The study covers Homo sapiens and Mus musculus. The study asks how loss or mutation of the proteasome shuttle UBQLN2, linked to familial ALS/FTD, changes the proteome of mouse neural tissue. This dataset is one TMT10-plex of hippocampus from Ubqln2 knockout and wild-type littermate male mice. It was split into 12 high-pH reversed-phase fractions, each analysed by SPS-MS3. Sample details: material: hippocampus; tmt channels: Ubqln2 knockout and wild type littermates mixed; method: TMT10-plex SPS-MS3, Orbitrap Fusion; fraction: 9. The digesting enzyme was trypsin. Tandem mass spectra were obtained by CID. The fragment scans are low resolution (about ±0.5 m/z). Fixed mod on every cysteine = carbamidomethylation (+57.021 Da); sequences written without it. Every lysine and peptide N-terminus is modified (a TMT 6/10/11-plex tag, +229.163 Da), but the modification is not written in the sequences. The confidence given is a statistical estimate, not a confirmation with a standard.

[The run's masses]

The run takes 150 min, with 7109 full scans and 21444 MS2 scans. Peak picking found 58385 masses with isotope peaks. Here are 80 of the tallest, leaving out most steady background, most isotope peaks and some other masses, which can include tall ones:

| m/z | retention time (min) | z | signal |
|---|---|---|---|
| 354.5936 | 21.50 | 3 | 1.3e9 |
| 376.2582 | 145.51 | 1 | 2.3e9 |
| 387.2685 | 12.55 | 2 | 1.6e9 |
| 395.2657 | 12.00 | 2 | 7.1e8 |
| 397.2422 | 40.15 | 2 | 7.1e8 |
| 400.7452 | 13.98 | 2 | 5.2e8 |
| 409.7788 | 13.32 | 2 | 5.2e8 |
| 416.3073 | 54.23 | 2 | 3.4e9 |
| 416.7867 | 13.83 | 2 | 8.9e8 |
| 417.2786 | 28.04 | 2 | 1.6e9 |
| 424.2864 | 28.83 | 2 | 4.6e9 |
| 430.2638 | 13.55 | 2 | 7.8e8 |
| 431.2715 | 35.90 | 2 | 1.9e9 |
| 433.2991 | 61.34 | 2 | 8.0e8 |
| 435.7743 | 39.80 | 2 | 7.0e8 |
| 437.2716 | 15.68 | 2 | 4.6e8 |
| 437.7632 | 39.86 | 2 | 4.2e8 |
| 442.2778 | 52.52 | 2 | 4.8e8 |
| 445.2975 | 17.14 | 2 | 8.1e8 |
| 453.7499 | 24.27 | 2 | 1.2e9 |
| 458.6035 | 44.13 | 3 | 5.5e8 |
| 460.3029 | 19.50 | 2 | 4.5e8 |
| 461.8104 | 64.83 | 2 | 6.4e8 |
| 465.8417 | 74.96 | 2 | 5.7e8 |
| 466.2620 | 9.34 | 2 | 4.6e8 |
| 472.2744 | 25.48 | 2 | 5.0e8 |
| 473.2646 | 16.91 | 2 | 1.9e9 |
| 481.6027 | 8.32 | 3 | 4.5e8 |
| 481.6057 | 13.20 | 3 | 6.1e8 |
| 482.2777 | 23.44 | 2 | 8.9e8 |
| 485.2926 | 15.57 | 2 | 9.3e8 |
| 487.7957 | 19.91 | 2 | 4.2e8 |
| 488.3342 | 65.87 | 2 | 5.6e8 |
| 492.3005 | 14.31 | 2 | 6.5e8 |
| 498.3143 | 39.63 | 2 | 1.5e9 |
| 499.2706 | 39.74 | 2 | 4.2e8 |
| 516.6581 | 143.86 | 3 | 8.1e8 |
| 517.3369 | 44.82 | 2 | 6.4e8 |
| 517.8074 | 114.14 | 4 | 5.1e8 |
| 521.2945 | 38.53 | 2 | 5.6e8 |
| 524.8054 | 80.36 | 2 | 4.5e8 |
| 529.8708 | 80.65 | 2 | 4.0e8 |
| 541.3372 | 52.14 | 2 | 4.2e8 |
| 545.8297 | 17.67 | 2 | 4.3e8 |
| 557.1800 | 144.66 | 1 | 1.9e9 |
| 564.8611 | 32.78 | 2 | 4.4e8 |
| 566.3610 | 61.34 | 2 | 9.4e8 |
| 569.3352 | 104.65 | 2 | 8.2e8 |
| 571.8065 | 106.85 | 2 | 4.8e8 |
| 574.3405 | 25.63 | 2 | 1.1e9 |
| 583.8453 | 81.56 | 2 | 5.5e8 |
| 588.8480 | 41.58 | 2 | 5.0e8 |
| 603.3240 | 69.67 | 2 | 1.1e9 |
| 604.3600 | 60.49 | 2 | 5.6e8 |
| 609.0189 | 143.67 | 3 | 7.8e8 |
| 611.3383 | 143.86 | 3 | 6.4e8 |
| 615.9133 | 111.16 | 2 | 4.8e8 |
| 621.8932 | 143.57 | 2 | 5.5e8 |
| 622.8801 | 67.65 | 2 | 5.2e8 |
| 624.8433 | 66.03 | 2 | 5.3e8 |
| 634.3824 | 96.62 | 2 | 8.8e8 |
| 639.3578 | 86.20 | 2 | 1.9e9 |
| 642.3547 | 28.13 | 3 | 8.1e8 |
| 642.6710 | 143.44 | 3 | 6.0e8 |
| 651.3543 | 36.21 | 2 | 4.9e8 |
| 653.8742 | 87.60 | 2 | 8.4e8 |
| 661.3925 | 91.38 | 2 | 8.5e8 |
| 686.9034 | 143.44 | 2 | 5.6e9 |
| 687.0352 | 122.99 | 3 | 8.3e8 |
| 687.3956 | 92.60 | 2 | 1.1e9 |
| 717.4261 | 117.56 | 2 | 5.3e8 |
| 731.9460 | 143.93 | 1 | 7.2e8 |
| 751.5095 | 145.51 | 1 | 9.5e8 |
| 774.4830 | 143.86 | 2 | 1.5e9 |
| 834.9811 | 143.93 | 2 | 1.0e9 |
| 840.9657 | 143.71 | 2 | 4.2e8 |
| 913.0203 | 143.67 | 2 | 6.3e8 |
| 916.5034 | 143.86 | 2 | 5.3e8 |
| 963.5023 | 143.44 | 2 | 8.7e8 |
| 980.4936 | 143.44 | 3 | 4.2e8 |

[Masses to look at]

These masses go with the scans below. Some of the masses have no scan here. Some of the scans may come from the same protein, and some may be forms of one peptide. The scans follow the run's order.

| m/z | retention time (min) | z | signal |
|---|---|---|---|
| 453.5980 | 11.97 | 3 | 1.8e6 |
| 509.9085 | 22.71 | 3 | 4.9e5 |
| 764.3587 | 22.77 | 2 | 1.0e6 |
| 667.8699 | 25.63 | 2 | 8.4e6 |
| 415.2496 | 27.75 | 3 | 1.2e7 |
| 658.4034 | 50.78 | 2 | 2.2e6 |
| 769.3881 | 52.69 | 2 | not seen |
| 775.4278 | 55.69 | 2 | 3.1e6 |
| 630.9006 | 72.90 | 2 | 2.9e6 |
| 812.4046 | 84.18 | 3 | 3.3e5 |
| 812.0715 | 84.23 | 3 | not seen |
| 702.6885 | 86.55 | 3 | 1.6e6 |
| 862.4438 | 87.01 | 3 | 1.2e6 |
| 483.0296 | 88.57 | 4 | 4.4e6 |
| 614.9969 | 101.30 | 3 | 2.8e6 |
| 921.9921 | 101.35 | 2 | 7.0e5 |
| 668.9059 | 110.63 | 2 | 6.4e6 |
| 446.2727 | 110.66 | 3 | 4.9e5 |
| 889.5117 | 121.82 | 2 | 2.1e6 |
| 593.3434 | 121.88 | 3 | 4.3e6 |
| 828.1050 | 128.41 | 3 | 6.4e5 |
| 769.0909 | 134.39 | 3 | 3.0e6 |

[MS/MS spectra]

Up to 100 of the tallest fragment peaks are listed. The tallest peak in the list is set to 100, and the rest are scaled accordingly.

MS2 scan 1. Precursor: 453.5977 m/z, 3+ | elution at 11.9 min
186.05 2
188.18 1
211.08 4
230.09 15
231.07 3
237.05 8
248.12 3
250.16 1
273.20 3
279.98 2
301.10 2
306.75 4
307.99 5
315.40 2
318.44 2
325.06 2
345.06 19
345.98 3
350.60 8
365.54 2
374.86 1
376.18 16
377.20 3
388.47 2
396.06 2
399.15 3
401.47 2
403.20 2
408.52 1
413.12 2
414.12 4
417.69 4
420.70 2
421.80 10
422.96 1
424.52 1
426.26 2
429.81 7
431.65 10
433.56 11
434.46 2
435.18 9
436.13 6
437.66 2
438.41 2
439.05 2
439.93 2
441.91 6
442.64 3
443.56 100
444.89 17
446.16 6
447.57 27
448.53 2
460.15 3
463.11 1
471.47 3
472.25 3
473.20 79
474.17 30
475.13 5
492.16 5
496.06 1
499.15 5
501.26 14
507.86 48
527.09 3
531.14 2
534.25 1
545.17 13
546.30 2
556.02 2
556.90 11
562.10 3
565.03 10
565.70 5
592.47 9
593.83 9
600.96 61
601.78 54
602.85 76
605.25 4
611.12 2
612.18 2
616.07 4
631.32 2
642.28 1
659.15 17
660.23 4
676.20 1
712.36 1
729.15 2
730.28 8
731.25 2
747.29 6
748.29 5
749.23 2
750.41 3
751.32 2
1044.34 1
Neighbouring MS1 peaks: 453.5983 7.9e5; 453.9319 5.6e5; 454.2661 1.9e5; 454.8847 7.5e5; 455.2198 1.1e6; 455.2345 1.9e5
What each peak is:
376.18 y1
473.20 y2
350.60 y4++
507.86 y7++
345.06 b1
545.17 b3
659.15 b4
730.28 b5
492.16 b7++
446.16 a2
443.56 b6++ or y6++
447.57 prec-H2O+++
377.20 y1 iso1
546.30 b3 iso1
660.23 b4 iso1
731.25 b5 iso1
Shortlist:
1. DEANARPK (prob. 0.90)
From: G-protein coupled receptor-associated sorting protein 2 (Gprasp2, Q8BUY8)

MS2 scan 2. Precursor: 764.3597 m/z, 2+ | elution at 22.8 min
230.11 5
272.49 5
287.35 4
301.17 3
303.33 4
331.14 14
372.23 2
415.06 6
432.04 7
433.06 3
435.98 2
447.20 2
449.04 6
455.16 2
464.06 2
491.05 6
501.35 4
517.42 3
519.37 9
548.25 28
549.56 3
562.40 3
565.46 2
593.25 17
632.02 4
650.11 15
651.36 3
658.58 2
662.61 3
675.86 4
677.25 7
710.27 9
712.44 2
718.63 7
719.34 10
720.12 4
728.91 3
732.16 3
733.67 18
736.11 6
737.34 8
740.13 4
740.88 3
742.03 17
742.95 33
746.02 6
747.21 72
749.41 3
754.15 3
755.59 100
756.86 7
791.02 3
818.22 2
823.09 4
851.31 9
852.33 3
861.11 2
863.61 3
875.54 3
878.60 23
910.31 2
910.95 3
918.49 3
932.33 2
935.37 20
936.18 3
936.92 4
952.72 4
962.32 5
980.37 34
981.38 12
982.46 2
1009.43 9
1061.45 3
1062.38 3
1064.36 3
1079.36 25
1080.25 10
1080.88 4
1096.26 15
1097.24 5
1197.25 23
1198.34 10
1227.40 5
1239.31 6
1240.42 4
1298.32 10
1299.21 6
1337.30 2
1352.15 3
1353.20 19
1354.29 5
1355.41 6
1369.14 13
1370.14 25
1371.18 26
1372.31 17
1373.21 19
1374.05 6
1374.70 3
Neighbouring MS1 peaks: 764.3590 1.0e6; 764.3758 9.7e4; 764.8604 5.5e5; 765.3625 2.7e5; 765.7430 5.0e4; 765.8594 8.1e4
What each peak is:
449.04 y3
548.25 y4
677.25 y5
1009.43 y8
1096.26 y9
1197.25 y10
331.14 b1
519.37 b3
650.11 b4
737.34 b5
851.31 b6
980.37 b7
1079.36 b8
1239.31 b9
1353.20 b10
719.34 b5-H2O
962.32 b7-H2O
1061.45 b8-H2O
755.59 prec-H2O++
852.33 b6 iso1
981.38 b7 iso1
1080.25 b8 iso1
1097.24 y9 iso1
1198.34 y10 iso1
1240.42 b9 iso1
1354.29 b10 iso1
Shortlist:
1. TTSMSNEVCNR (prob. 0.99)
From: GDNF family receptor alpha-1 (Gfra1, P97785)

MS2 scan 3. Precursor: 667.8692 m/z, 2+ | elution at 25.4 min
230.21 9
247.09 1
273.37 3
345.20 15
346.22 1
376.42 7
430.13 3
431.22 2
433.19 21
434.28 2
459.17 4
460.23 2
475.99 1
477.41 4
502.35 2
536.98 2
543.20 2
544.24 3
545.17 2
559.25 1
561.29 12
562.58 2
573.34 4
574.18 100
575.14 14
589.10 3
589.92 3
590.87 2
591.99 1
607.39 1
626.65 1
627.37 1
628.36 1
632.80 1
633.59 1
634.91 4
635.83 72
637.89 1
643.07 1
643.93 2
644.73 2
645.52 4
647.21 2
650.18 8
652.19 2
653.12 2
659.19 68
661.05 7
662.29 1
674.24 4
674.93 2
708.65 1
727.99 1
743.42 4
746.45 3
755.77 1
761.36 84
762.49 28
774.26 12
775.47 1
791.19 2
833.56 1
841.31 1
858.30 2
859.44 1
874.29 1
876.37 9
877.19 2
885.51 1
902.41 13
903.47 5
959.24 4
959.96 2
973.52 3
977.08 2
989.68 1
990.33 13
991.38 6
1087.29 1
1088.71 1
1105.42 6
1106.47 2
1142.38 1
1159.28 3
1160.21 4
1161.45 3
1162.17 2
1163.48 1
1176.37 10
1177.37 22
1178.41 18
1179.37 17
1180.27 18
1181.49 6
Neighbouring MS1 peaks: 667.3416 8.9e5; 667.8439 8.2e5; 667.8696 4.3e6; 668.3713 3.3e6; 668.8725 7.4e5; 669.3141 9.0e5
What each peak is:
433.19 y2
561.29 y3
761.36 y5
876.37 y6
990.33 y7
345.20 b1
459.17 b2
574.18 b3
774.26 b5
902.41 b6
959.24 b7
544.24 y3-NH3
743.42 y5-H2O
659.19 prec-H2O++
434.28 y2 iso1
575.14 b3 iso1
762.49 y5 iso1
877.19 y6 iso1
903.47 b6 iso1
991.38 y7 iso1
Shortlist:
1. DNDSLQGK (prob. 0.99)
From: Rab GTPase-binding effector protein 1 (Rabep1, O35551)

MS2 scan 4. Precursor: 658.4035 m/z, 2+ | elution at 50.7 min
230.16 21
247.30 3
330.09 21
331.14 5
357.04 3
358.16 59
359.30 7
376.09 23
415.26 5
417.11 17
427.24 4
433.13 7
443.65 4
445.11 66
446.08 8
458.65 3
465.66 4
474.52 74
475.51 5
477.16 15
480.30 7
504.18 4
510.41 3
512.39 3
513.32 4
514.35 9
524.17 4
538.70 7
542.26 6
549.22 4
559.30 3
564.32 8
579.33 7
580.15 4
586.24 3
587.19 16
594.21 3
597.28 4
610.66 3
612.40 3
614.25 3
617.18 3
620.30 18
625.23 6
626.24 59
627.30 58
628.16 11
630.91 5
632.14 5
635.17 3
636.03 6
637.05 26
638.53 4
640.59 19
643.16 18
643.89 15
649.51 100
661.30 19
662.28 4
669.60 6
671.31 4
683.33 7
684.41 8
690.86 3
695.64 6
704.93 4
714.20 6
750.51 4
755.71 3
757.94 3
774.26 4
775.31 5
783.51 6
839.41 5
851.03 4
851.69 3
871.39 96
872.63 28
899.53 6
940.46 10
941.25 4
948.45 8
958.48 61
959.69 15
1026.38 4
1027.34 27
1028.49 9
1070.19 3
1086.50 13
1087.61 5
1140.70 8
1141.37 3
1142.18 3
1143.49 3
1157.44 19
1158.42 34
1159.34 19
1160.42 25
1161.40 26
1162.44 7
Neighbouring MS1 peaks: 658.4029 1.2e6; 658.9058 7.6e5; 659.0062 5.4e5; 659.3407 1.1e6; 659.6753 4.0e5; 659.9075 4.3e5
What each peak is:
376.09 y1
477.16 y2
564.32 y3
661.30 y4
871.39 y6
958.48 y7
358.16 b1
445.11 b2
542.26 b3
839.41 b6
940.46 b7
524.17 b3-H2O
330.09 a1
417.11 a2
514.35 a3
649.51 prec-H2O++
359.30 b1 iso1
446.08 b2 iso1
662.28 y4 iso1
Shortlist:
1. QSPLPSTK (prob. 0.99)
From: Neurexophilin-3 (Nxph3, Q91VX5)

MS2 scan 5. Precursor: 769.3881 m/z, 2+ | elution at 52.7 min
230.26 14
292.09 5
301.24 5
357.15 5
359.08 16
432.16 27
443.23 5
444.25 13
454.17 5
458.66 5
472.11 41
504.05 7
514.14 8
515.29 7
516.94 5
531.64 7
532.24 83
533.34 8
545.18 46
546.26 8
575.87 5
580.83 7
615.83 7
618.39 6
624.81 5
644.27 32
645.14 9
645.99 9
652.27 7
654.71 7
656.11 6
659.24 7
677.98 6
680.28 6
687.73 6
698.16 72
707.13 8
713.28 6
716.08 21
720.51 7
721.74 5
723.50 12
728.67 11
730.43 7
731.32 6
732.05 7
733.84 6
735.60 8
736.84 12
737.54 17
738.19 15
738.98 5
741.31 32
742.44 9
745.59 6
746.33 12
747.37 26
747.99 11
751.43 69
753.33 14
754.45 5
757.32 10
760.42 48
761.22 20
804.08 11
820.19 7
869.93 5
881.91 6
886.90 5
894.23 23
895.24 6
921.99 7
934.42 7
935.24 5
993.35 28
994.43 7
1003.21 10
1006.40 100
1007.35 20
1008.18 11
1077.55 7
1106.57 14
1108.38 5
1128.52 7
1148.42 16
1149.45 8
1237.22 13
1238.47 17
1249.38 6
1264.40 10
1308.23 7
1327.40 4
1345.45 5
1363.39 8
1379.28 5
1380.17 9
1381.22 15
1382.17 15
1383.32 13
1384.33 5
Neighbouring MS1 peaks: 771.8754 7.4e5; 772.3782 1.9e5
What each peak is:
532.24 y5
894.23 y8
993.35 y9
1106.57 y10
301.24 b1
432.16 b2
545.18 b3
644.27 b4
1006.40 b7
1077.55 b8
1148.42 b9
1249.38 b10
443.23 y4-H2O
514.14 y5-H2O
1345.45 b11-H2O
760.42 prec-H2O++
533.34 y5 iso1
546.26 b3 iso1
645.14 b4 iso1
895.24 y8 iso1
994.43 y9 iso1
1007.35 b7 iso1
1149.45 b9 iso1
Shortlist:
1. AMLVCSDAATNR (prob. 0.99)
From: Semaphorin-7A (Sema7a, Q9QUR8)

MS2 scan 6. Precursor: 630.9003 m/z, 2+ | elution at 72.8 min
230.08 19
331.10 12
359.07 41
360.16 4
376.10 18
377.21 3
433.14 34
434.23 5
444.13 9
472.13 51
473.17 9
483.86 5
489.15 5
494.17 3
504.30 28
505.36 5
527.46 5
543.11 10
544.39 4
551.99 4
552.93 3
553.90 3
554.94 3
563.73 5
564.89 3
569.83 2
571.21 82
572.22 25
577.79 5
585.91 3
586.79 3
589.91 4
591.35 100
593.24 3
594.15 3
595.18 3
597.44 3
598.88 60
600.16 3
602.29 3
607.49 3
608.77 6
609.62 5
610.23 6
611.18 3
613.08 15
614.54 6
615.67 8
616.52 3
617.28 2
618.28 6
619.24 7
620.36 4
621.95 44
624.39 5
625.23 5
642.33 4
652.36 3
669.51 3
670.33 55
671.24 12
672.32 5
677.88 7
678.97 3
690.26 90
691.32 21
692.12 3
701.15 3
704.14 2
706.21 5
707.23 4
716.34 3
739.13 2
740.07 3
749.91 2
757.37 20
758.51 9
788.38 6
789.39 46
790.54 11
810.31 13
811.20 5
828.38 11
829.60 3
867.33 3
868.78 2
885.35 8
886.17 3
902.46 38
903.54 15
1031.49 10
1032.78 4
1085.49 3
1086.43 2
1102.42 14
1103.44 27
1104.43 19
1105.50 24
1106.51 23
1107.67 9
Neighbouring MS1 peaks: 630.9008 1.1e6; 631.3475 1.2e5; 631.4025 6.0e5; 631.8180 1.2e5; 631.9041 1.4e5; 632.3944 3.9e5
What each peak is:
376.10 y1
433.14 y2
504.30 y3
591.35 y4
690.26 y5
789.39 y6
902.46 y7
359.07 b1
472.13 b2
571.21 b3
670.33 b4
757.37 b5
828.38 b6
652.36 b4-H2O
810.31 b6-H2O
867.33 b7-H2O
331.10 a1
444.13 a2
543.11 a3
642.33 a4
621.95 prec-H2O++
360.16 b1 iso1
377.21 y1 iso1
434.23 y2 iso1
473.17 b2 iso1
505.36 y3 iso1
572.22 b3 iso1
671.24 b4 iso1
691.32 y5 iso1
758.51 b5 iso1
790.54 y6 iso1
811.20 b6-H2O iso1
903.54 y7 iso1
Shortlist:
1. ELVVSAGK (prob. 0.99)
From: Dyslexia-associated protein KIAA0319-like protein (Kiaa0319l, Q8K135)

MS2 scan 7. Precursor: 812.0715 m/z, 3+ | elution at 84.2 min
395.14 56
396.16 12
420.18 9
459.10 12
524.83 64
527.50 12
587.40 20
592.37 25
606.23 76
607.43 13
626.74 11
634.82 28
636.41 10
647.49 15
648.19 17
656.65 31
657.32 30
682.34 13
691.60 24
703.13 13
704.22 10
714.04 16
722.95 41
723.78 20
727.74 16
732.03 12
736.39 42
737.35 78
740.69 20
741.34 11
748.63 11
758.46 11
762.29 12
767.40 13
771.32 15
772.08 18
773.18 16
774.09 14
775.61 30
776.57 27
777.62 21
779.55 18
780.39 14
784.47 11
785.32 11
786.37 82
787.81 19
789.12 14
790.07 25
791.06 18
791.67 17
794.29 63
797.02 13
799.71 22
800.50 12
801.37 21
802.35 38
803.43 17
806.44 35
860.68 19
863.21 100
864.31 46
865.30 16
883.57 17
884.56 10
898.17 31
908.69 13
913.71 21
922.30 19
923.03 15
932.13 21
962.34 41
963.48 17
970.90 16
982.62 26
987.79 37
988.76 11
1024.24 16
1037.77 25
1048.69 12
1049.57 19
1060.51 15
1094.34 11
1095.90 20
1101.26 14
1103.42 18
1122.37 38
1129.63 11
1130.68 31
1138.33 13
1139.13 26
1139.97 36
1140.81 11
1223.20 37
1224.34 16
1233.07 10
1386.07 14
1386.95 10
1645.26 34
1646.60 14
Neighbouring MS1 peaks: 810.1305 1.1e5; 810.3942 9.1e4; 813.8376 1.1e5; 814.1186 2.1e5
What each peak is:
863.21 y8
962.34 y9
1122.37 y10
1223.20 y11
787.81 y14++
587.40 b1
395.14 b3++
459.10 b5++
524.83 b6++
606.23 b7++
656.65 b8++
737.35 b9++
786.37 b10++
922.30 b13++
987.79 b14++
1130.68 b17++
771.32 b3-H2O
864.31 y8 iso1
963.48 y9 iso1
1224.34 y11 iso1
Shortlist:
1. KSDAGMYTCVGTNMVGER (prob. 0.99)
From: Roundabout homolog 2 (Robo2, Q7TPD3)

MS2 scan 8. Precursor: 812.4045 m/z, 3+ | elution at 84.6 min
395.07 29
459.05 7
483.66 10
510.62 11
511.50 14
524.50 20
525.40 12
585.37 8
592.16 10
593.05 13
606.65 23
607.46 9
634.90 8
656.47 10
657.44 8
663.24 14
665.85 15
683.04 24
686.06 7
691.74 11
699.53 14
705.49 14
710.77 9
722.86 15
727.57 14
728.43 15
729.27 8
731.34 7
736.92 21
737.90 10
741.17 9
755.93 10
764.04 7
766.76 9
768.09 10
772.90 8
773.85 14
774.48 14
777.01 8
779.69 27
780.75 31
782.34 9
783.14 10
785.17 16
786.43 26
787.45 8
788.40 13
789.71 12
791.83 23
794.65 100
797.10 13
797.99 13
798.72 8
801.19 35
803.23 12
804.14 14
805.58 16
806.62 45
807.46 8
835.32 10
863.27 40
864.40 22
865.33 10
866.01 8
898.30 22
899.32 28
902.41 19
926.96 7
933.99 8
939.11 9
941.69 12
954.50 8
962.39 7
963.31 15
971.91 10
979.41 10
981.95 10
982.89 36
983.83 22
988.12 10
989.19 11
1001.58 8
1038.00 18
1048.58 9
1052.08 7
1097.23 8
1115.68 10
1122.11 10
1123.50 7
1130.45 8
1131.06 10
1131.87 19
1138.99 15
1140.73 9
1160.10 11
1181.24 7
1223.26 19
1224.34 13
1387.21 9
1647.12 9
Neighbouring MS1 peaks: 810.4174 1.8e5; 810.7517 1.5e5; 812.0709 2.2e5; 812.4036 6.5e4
What each peak is:
863.27 y8
962.39 y9
1223.26 y11
459.05 b5++
1048.58 b6
736.92 b9++
786.43 b10++
988.12 b14++
1130.45 b17++
864.40 y8 iso1
1224.34 y11 iso1
Shortlist:
1. KSDAGMYTCVGTNMVGER as its M+1 isotope (prob. 0.99)
From: Roundabout homolog 2 (Robo2, Q7TPD3)

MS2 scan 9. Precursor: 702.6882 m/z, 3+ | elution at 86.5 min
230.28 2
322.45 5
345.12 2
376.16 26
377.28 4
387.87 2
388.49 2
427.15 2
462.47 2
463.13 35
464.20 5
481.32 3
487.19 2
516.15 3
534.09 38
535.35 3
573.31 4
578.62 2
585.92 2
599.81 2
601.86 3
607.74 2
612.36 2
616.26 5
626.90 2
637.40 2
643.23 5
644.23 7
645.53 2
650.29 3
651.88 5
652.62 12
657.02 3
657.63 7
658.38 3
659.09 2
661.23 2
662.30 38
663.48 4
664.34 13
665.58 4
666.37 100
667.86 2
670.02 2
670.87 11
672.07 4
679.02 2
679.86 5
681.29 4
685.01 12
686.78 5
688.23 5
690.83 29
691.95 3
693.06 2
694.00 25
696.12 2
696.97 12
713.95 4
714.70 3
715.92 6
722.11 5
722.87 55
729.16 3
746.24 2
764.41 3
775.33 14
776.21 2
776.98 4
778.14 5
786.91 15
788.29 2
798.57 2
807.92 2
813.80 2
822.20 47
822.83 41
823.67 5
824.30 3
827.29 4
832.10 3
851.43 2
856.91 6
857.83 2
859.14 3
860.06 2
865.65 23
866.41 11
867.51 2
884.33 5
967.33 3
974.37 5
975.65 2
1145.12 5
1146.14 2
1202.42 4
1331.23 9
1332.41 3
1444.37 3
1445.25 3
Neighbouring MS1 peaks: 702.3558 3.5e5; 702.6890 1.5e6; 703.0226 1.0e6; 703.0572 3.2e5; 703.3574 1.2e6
What each peak is:
376.16 y1
463.13 y2
534.09 y3
662.30 y4
775.33 y5
345.12 b1
487.19 b3
616.26 b4
974.37 b7
1331.23 b10
666.37 b10++
722.87 b11++
786.91 b12++
822.20 b13++
865.65 b14++
644.23 y4-H2O
696.97 prec-H2O+++
377.28 y1 iso1
464.20 y2 iso1
663.48 y4 iso1
776.21 y5 iso1
1332.41 b10 iso1
Shortlist:
1. DAAENEDGNWLQASK (prob. 0.99)
From: Tetratricopeptide repeat protein 33 (Ttc33, Q9D6K7)

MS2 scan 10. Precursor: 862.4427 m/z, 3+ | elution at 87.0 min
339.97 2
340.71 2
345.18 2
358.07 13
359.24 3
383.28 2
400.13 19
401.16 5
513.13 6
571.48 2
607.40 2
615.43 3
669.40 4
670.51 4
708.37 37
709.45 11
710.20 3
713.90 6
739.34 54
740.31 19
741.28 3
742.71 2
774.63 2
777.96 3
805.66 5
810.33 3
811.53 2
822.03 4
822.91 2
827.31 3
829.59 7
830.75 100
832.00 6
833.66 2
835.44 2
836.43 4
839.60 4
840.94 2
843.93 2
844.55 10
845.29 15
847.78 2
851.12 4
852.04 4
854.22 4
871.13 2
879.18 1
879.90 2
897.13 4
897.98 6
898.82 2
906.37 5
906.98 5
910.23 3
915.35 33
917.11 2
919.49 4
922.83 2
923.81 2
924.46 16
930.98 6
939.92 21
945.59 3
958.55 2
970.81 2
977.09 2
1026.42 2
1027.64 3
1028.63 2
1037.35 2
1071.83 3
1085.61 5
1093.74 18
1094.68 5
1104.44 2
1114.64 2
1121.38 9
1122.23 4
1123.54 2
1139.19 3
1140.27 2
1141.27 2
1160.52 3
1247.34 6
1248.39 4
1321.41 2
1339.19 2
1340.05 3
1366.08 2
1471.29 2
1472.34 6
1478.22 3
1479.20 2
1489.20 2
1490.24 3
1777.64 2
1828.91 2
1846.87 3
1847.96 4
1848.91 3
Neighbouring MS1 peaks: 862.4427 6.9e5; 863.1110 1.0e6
What each peak is:
400.13 y3
513.13 y4
739.34 y6
810.33 y7
939.92 y18++
1114.64 y22++
358.07 b1
708.37 b5
919.49 b7
1160.52 b10
845.29 b15++
1846.87 b17
924.46 b17++
1093.74 b20++
1123.54 y10-NH3
1828.91 b17-H2O
915.35 b17-H2O++
359.24 b1 iso1
401.16 y3 iso1
709.45 b5 iso1
740.31 y6 iso1
1847.96 b17 iso1
Shortlist:
1. QPPGVPNGPSSPTNESAPELPQR (prob. 0.99)
From: WAS/WASL-interacting protein family member 2 (Wipf2, Q6PEV3)

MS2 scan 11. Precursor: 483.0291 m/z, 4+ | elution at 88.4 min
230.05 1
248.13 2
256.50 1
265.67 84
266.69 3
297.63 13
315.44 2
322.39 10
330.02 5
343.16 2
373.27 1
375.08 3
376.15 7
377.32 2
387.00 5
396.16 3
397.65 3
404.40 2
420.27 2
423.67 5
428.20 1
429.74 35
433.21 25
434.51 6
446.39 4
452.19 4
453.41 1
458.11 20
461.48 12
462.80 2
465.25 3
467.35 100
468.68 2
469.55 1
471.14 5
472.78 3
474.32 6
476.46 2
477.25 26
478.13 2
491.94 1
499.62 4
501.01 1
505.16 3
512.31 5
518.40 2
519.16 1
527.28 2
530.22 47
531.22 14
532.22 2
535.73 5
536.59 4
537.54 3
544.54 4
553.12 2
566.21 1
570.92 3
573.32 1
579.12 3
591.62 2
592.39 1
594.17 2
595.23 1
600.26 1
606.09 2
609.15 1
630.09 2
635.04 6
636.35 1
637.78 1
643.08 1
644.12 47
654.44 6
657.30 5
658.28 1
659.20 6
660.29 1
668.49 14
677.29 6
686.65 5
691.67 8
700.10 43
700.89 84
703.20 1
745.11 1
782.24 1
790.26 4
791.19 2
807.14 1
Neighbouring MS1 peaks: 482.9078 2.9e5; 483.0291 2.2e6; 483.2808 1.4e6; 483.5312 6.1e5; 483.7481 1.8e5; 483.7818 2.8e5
What each peak is:
376.15 y1
433.21 y2
530.22 y3
265.67 y3++
322.39 y4++
668.49 y10++
343.16 b1
594.17 b3
297.63 b3++
467.35 b6++
644.12 b9++
429.74 b9+++
700.10 b10++
458.11 b6-H2O++
452.19 a2
377.32 y1 iso1
531.22 y3 iso1
595.23 b3 iso1
Shortlist:
1. IHNPLEHSELPGK (prob. 0.99)
From: Leucine zipper protein 1 (Luzp1, Q8R4U7)

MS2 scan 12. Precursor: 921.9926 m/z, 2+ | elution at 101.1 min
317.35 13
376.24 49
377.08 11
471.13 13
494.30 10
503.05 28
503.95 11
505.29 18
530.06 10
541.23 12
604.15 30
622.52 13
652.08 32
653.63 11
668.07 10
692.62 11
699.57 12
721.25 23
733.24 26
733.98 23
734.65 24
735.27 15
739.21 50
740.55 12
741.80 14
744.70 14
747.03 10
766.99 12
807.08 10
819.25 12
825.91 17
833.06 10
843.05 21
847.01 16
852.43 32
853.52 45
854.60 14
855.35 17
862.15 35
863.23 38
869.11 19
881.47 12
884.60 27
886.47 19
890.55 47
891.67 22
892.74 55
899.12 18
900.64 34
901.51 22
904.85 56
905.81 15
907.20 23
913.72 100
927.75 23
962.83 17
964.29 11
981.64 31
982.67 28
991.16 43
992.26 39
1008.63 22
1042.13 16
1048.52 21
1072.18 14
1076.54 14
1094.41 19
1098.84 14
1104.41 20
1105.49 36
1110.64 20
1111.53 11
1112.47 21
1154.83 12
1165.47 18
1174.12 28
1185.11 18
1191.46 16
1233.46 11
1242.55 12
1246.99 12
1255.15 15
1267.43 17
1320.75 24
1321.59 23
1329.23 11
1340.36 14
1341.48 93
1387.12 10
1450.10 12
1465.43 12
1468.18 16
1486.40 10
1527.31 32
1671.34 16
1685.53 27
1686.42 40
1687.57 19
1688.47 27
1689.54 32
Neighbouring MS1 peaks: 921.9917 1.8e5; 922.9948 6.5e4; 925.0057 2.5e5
What each peak is:
376.24 y1
505.29 y2
652.08 y3
739.21 y4
852.43 y5
981.64 y6
1340.36 y9
503.05 b3
604.15 b4
733.24 b5
862.15 b6
991.16 b7
1104.41 b8
1191.46 b9
721.25 y4-H2O
964.29 y6-NH3
913.72 prec-NH3++
377.08 y1 iso1
503.95 b3 iso1
Shortlist:
1. SSVTEEELSFEK (prob. 0.99)
From: Cytoplasmic protein NCK2 (Nck2, O55033)

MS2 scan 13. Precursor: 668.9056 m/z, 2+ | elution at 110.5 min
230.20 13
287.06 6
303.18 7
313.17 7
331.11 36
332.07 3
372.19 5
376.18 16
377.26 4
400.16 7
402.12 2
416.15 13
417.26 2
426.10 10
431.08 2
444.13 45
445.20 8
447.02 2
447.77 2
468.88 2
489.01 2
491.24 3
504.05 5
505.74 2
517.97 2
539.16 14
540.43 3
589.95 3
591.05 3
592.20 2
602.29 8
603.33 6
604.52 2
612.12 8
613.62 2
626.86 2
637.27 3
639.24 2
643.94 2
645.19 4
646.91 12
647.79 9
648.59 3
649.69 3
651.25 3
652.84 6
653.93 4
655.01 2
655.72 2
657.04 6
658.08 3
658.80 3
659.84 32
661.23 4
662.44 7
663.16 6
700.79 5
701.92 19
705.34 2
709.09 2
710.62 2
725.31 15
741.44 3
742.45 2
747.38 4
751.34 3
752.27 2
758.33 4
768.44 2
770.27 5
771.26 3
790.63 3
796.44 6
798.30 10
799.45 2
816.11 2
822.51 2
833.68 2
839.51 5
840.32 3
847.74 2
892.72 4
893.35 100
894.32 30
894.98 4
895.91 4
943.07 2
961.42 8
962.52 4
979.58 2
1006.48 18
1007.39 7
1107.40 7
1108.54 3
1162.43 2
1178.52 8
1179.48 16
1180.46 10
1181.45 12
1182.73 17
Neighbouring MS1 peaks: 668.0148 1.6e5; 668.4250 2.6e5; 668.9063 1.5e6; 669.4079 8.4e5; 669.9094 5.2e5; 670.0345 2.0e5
What each peak is:
376.18 y1
539.16 y2
725.31 y3
893.35 y5
1006.48 y6
331.11 b1
444.13 b2
612.12 b4
798.30 b5
961.42 b6
426.10 b2-H2O
303.18 a1
416.15 a2
659.84 prec-H2O++
377.26 y1 iso1
445.20 b2 iso1
799.45 b5 iso1
894.32 y5 iso1
962.52 b6 iso1
1007.39 y6 iso1
Shortlist:
1. TLPAWYK (prob. 0.98)
From: Non-lysosomal glucosylceramidase (Gba2, Q69ZF3)

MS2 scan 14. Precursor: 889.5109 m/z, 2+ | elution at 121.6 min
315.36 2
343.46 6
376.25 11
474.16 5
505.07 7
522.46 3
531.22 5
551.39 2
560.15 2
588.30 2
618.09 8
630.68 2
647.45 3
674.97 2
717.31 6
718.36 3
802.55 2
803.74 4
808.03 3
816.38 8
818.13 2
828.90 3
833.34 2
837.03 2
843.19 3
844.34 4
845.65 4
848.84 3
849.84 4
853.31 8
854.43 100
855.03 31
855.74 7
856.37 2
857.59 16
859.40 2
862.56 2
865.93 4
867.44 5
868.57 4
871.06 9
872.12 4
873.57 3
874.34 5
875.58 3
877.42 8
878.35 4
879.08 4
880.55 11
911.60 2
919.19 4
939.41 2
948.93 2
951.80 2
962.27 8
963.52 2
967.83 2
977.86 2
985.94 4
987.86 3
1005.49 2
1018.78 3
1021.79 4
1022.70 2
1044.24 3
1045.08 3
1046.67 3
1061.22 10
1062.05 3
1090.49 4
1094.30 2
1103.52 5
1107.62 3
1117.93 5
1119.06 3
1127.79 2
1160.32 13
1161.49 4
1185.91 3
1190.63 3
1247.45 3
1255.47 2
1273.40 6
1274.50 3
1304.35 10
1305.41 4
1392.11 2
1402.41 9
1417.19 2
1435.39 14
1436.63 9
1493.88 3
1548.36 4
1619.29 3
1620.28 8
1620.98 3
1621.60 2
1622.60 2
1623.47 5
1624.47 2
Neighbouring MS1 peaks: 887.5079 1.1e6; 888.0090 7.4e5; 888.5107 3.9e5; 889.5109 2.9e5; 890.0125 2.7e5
What each peak is:
376.25 y1
505.07 y2
618.09 y3
717.31 y4
816.38 y5
1103.52 y8
1247.45 y10
1304.35 y11
1435.39 y12
474.16 b2
531.22 b3
588.30 b4
833.34 b7
962.27 b8
1061.22 b9
1160.32 b10
1273.40 b11
1402.41 b12
1255.47 b11-H2O
560.15 a4
880.55 prec-H2O++
1062.05 b9 iso1
1161.49 b10 iso1
1274.50 b11 iso1
1305.41 y11 iso1
Shortlist:
1. IMGGSGTEVVLEK (prob. 0.99)
From: Leucine zipper protein 1 (Luzp1, Q8R4U7)

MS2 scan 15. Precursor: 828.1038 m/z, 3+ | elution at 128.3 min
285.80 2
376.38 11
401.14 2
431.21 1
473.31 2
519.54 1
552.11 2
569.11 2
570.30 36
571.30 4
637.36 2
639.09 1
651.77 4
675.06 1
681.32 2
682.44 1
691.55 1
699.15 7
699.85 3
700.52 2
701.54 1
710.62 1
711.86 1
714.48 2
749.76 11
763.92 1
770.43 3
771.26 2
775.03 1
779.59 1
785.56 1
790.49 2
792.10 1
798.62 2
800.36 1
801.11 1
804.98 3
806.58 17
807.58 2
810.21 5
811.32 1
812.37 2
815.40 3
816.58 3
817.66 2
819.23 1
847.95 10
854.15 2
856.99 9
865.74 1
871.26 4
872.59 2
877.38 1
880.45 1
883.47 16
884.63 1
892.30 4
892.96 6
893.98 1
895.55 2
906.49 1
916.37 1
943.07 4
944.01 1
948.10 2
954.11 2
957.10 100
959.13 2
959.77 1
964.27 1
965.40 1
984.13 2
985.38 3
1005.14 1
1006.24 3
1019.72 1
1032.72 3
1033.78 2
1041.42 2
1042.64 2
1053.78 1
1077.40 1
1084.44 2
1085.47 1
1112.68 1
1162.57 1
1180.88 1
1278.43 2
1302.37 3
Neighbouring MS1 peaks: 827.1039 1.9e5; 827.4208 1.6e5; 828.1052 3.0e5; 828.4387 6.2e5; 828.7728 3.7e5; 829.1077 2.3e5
What each peak is:
376.38 y1
473.31 y2
570.30 y3
770.43 y5
871.26 y6
1302.37 b8
651.77 b8++
700.52 b9++
749.76 b10++
806.58 b11++
856.99 b12++
957.10 b14++
847.95 b12-H2O++
883.47 b13-H2O++
571.30 y3 iso1
Shortlist:
1. QWHQEGCFPVLTAEPPK (prob. 0.99)
From: Beta-crystallin B1 (Crybb1, Q9WVJ5)

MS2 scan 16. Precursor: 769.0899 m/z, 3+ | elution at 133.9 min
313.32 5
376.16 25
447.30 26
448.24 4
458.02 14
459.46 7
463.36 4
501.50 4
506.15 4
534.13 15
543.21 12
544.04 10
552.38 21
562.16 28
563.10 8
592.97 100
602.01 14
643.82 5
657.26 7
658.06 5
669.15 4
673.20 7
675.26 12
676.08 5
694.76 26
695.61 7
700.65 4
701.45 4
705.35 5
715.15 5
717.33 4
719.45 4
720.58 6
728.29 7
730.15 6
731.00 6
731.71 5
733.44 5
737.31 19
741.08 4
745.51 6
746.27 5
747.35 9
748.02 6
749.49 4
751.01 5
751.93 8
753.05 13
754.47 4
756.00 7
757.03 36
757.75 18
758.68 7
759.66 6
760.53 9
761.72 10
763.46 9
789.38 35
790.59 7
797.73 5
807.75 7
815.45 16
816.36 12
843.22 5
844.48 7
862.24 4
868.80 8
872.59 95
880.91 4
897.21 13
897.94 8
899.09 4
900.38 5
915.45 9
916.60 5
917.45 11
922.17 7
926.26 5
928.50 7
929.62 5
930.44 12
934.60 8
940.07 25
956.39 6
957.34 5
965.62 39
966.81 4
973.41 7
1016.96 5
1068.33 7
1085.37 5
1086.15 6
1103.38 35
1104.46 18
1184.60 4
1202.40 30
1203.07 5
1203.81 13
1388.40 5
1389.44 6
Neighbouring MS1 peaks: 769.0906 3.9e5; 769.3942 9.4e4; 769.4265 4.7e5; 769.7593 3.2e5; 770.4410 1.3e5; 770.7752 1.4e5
What each peak is:
376.16 y1
447.30 y2
562.16 y3
675.26 y4
789.38 y5
917.45 y6
694.76 b11++
872.59 b14++
930.44 b15++
965.62 b16++
657.26 y4-H2O
897.21 b7-H2O
552.38 b9++ or y7++
592.97 b10-H2O++ or y8-H2O++
602.01 y8++ or b10++
1103.38 y7 or b9
1202.40 y8 or b10
448.24 y2 iso1
563.10 y3 iso1
676.08 y4 iso1
Shortlist:
1. QTSGLQASTVWQNLDAK (prob. 0.99)
From: Roundabout homolog 2 (Robo2, Q7TPD3)

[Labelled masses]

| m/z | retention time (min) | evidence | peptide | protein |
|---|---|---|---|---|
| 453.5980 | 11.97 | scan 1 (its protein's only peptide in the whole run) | DEANARPK | Gprasp2 (rests on one peptide) |
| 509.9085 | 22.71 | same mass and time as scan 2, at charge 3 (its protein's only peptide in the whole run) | TTSMSNEVCNR | Gfra1 (rests on one peptide) |
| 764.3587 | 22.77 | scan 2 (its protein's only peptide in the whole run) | TTSMSNEVCNR | Gfra1 (rests on one peptide) |
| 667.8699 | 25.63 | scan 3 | DNDSLQGK | Rabep1 |
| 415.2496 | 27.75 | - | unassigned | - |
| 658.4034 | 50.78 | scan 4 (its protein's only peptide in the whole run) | QSPLPSTK | Nxph3 (rests on one peptide) |
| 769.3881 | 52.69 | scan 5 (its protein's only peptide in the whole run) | AMLVCSDAATNR | Sema7a (rests on one peptide) |
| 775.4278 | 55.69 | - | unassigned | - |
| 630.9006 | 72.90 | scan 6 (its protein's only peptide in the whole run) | ELVVSAGK | Kiaa0319l (rests on one peptide) |
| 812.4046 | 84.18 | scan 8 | KSDAGMYTCVGTNMVGER as its M+1 isotope | Robo2 |
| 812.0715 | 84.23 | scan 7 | KSDAGMYTCVGTNMVGER | Robo2 |
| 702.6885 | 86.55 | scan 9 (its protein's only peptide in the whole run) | DAAENEDGNWLQASK | Ttc33 (rests on one peptide) |
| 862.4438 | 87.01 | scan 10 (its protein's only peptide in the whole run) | QPPGVPNGPSSPTNESAPELPQR | Wipf2 (rests on one peptide) |
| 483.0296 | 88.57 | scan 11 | IHNPLEHSELPGK | Luzp1 |
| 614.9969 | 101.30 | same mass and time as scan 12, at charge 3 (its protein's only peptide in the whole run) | SSVTEEELSFEK | Nck2 (rests on one peptide) |
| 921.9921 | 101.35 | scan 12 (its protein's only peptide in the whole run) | SSVTEEELSFEK | Nck2 (rests on one peptide) |
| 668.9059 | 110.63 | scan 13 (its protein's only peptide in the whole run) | TLPAWYK | Gba2 (rests on one peptide) |
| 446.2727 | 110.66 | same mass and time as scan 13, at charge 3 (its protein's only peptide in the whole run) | TLPAWYK | Gba2 (rests on one peptide) |
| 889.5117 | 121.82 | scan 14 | IMGGSGTEVVLEK | Luzp1 |
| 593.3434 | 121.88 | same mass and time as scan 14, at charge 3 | IMGGSGTEVVLEK | Luzp1 |
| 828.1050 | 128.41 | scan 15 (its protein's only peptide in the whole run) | QWHQEGCFPVLTAEPPK | Crybb1 (rests on one peptide) |
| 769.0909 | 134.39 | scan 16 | QTSGLQASTVWQNLDAK | Robo2 |

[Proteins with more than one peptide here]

- Scans 7, 8 and 16: 2 peptides of Roundabout homolog 2 (Robo2, Q7TPD3). These scans cover residues 195-212 and 678-694 of its 1470 residues.
- Scans 11 and 14: 2 peptides of Leucine zipper protein 1 (Luzp1, Q8R4U7). These scans cover residues 769-781 and 1031-1043 of its 1068 residues.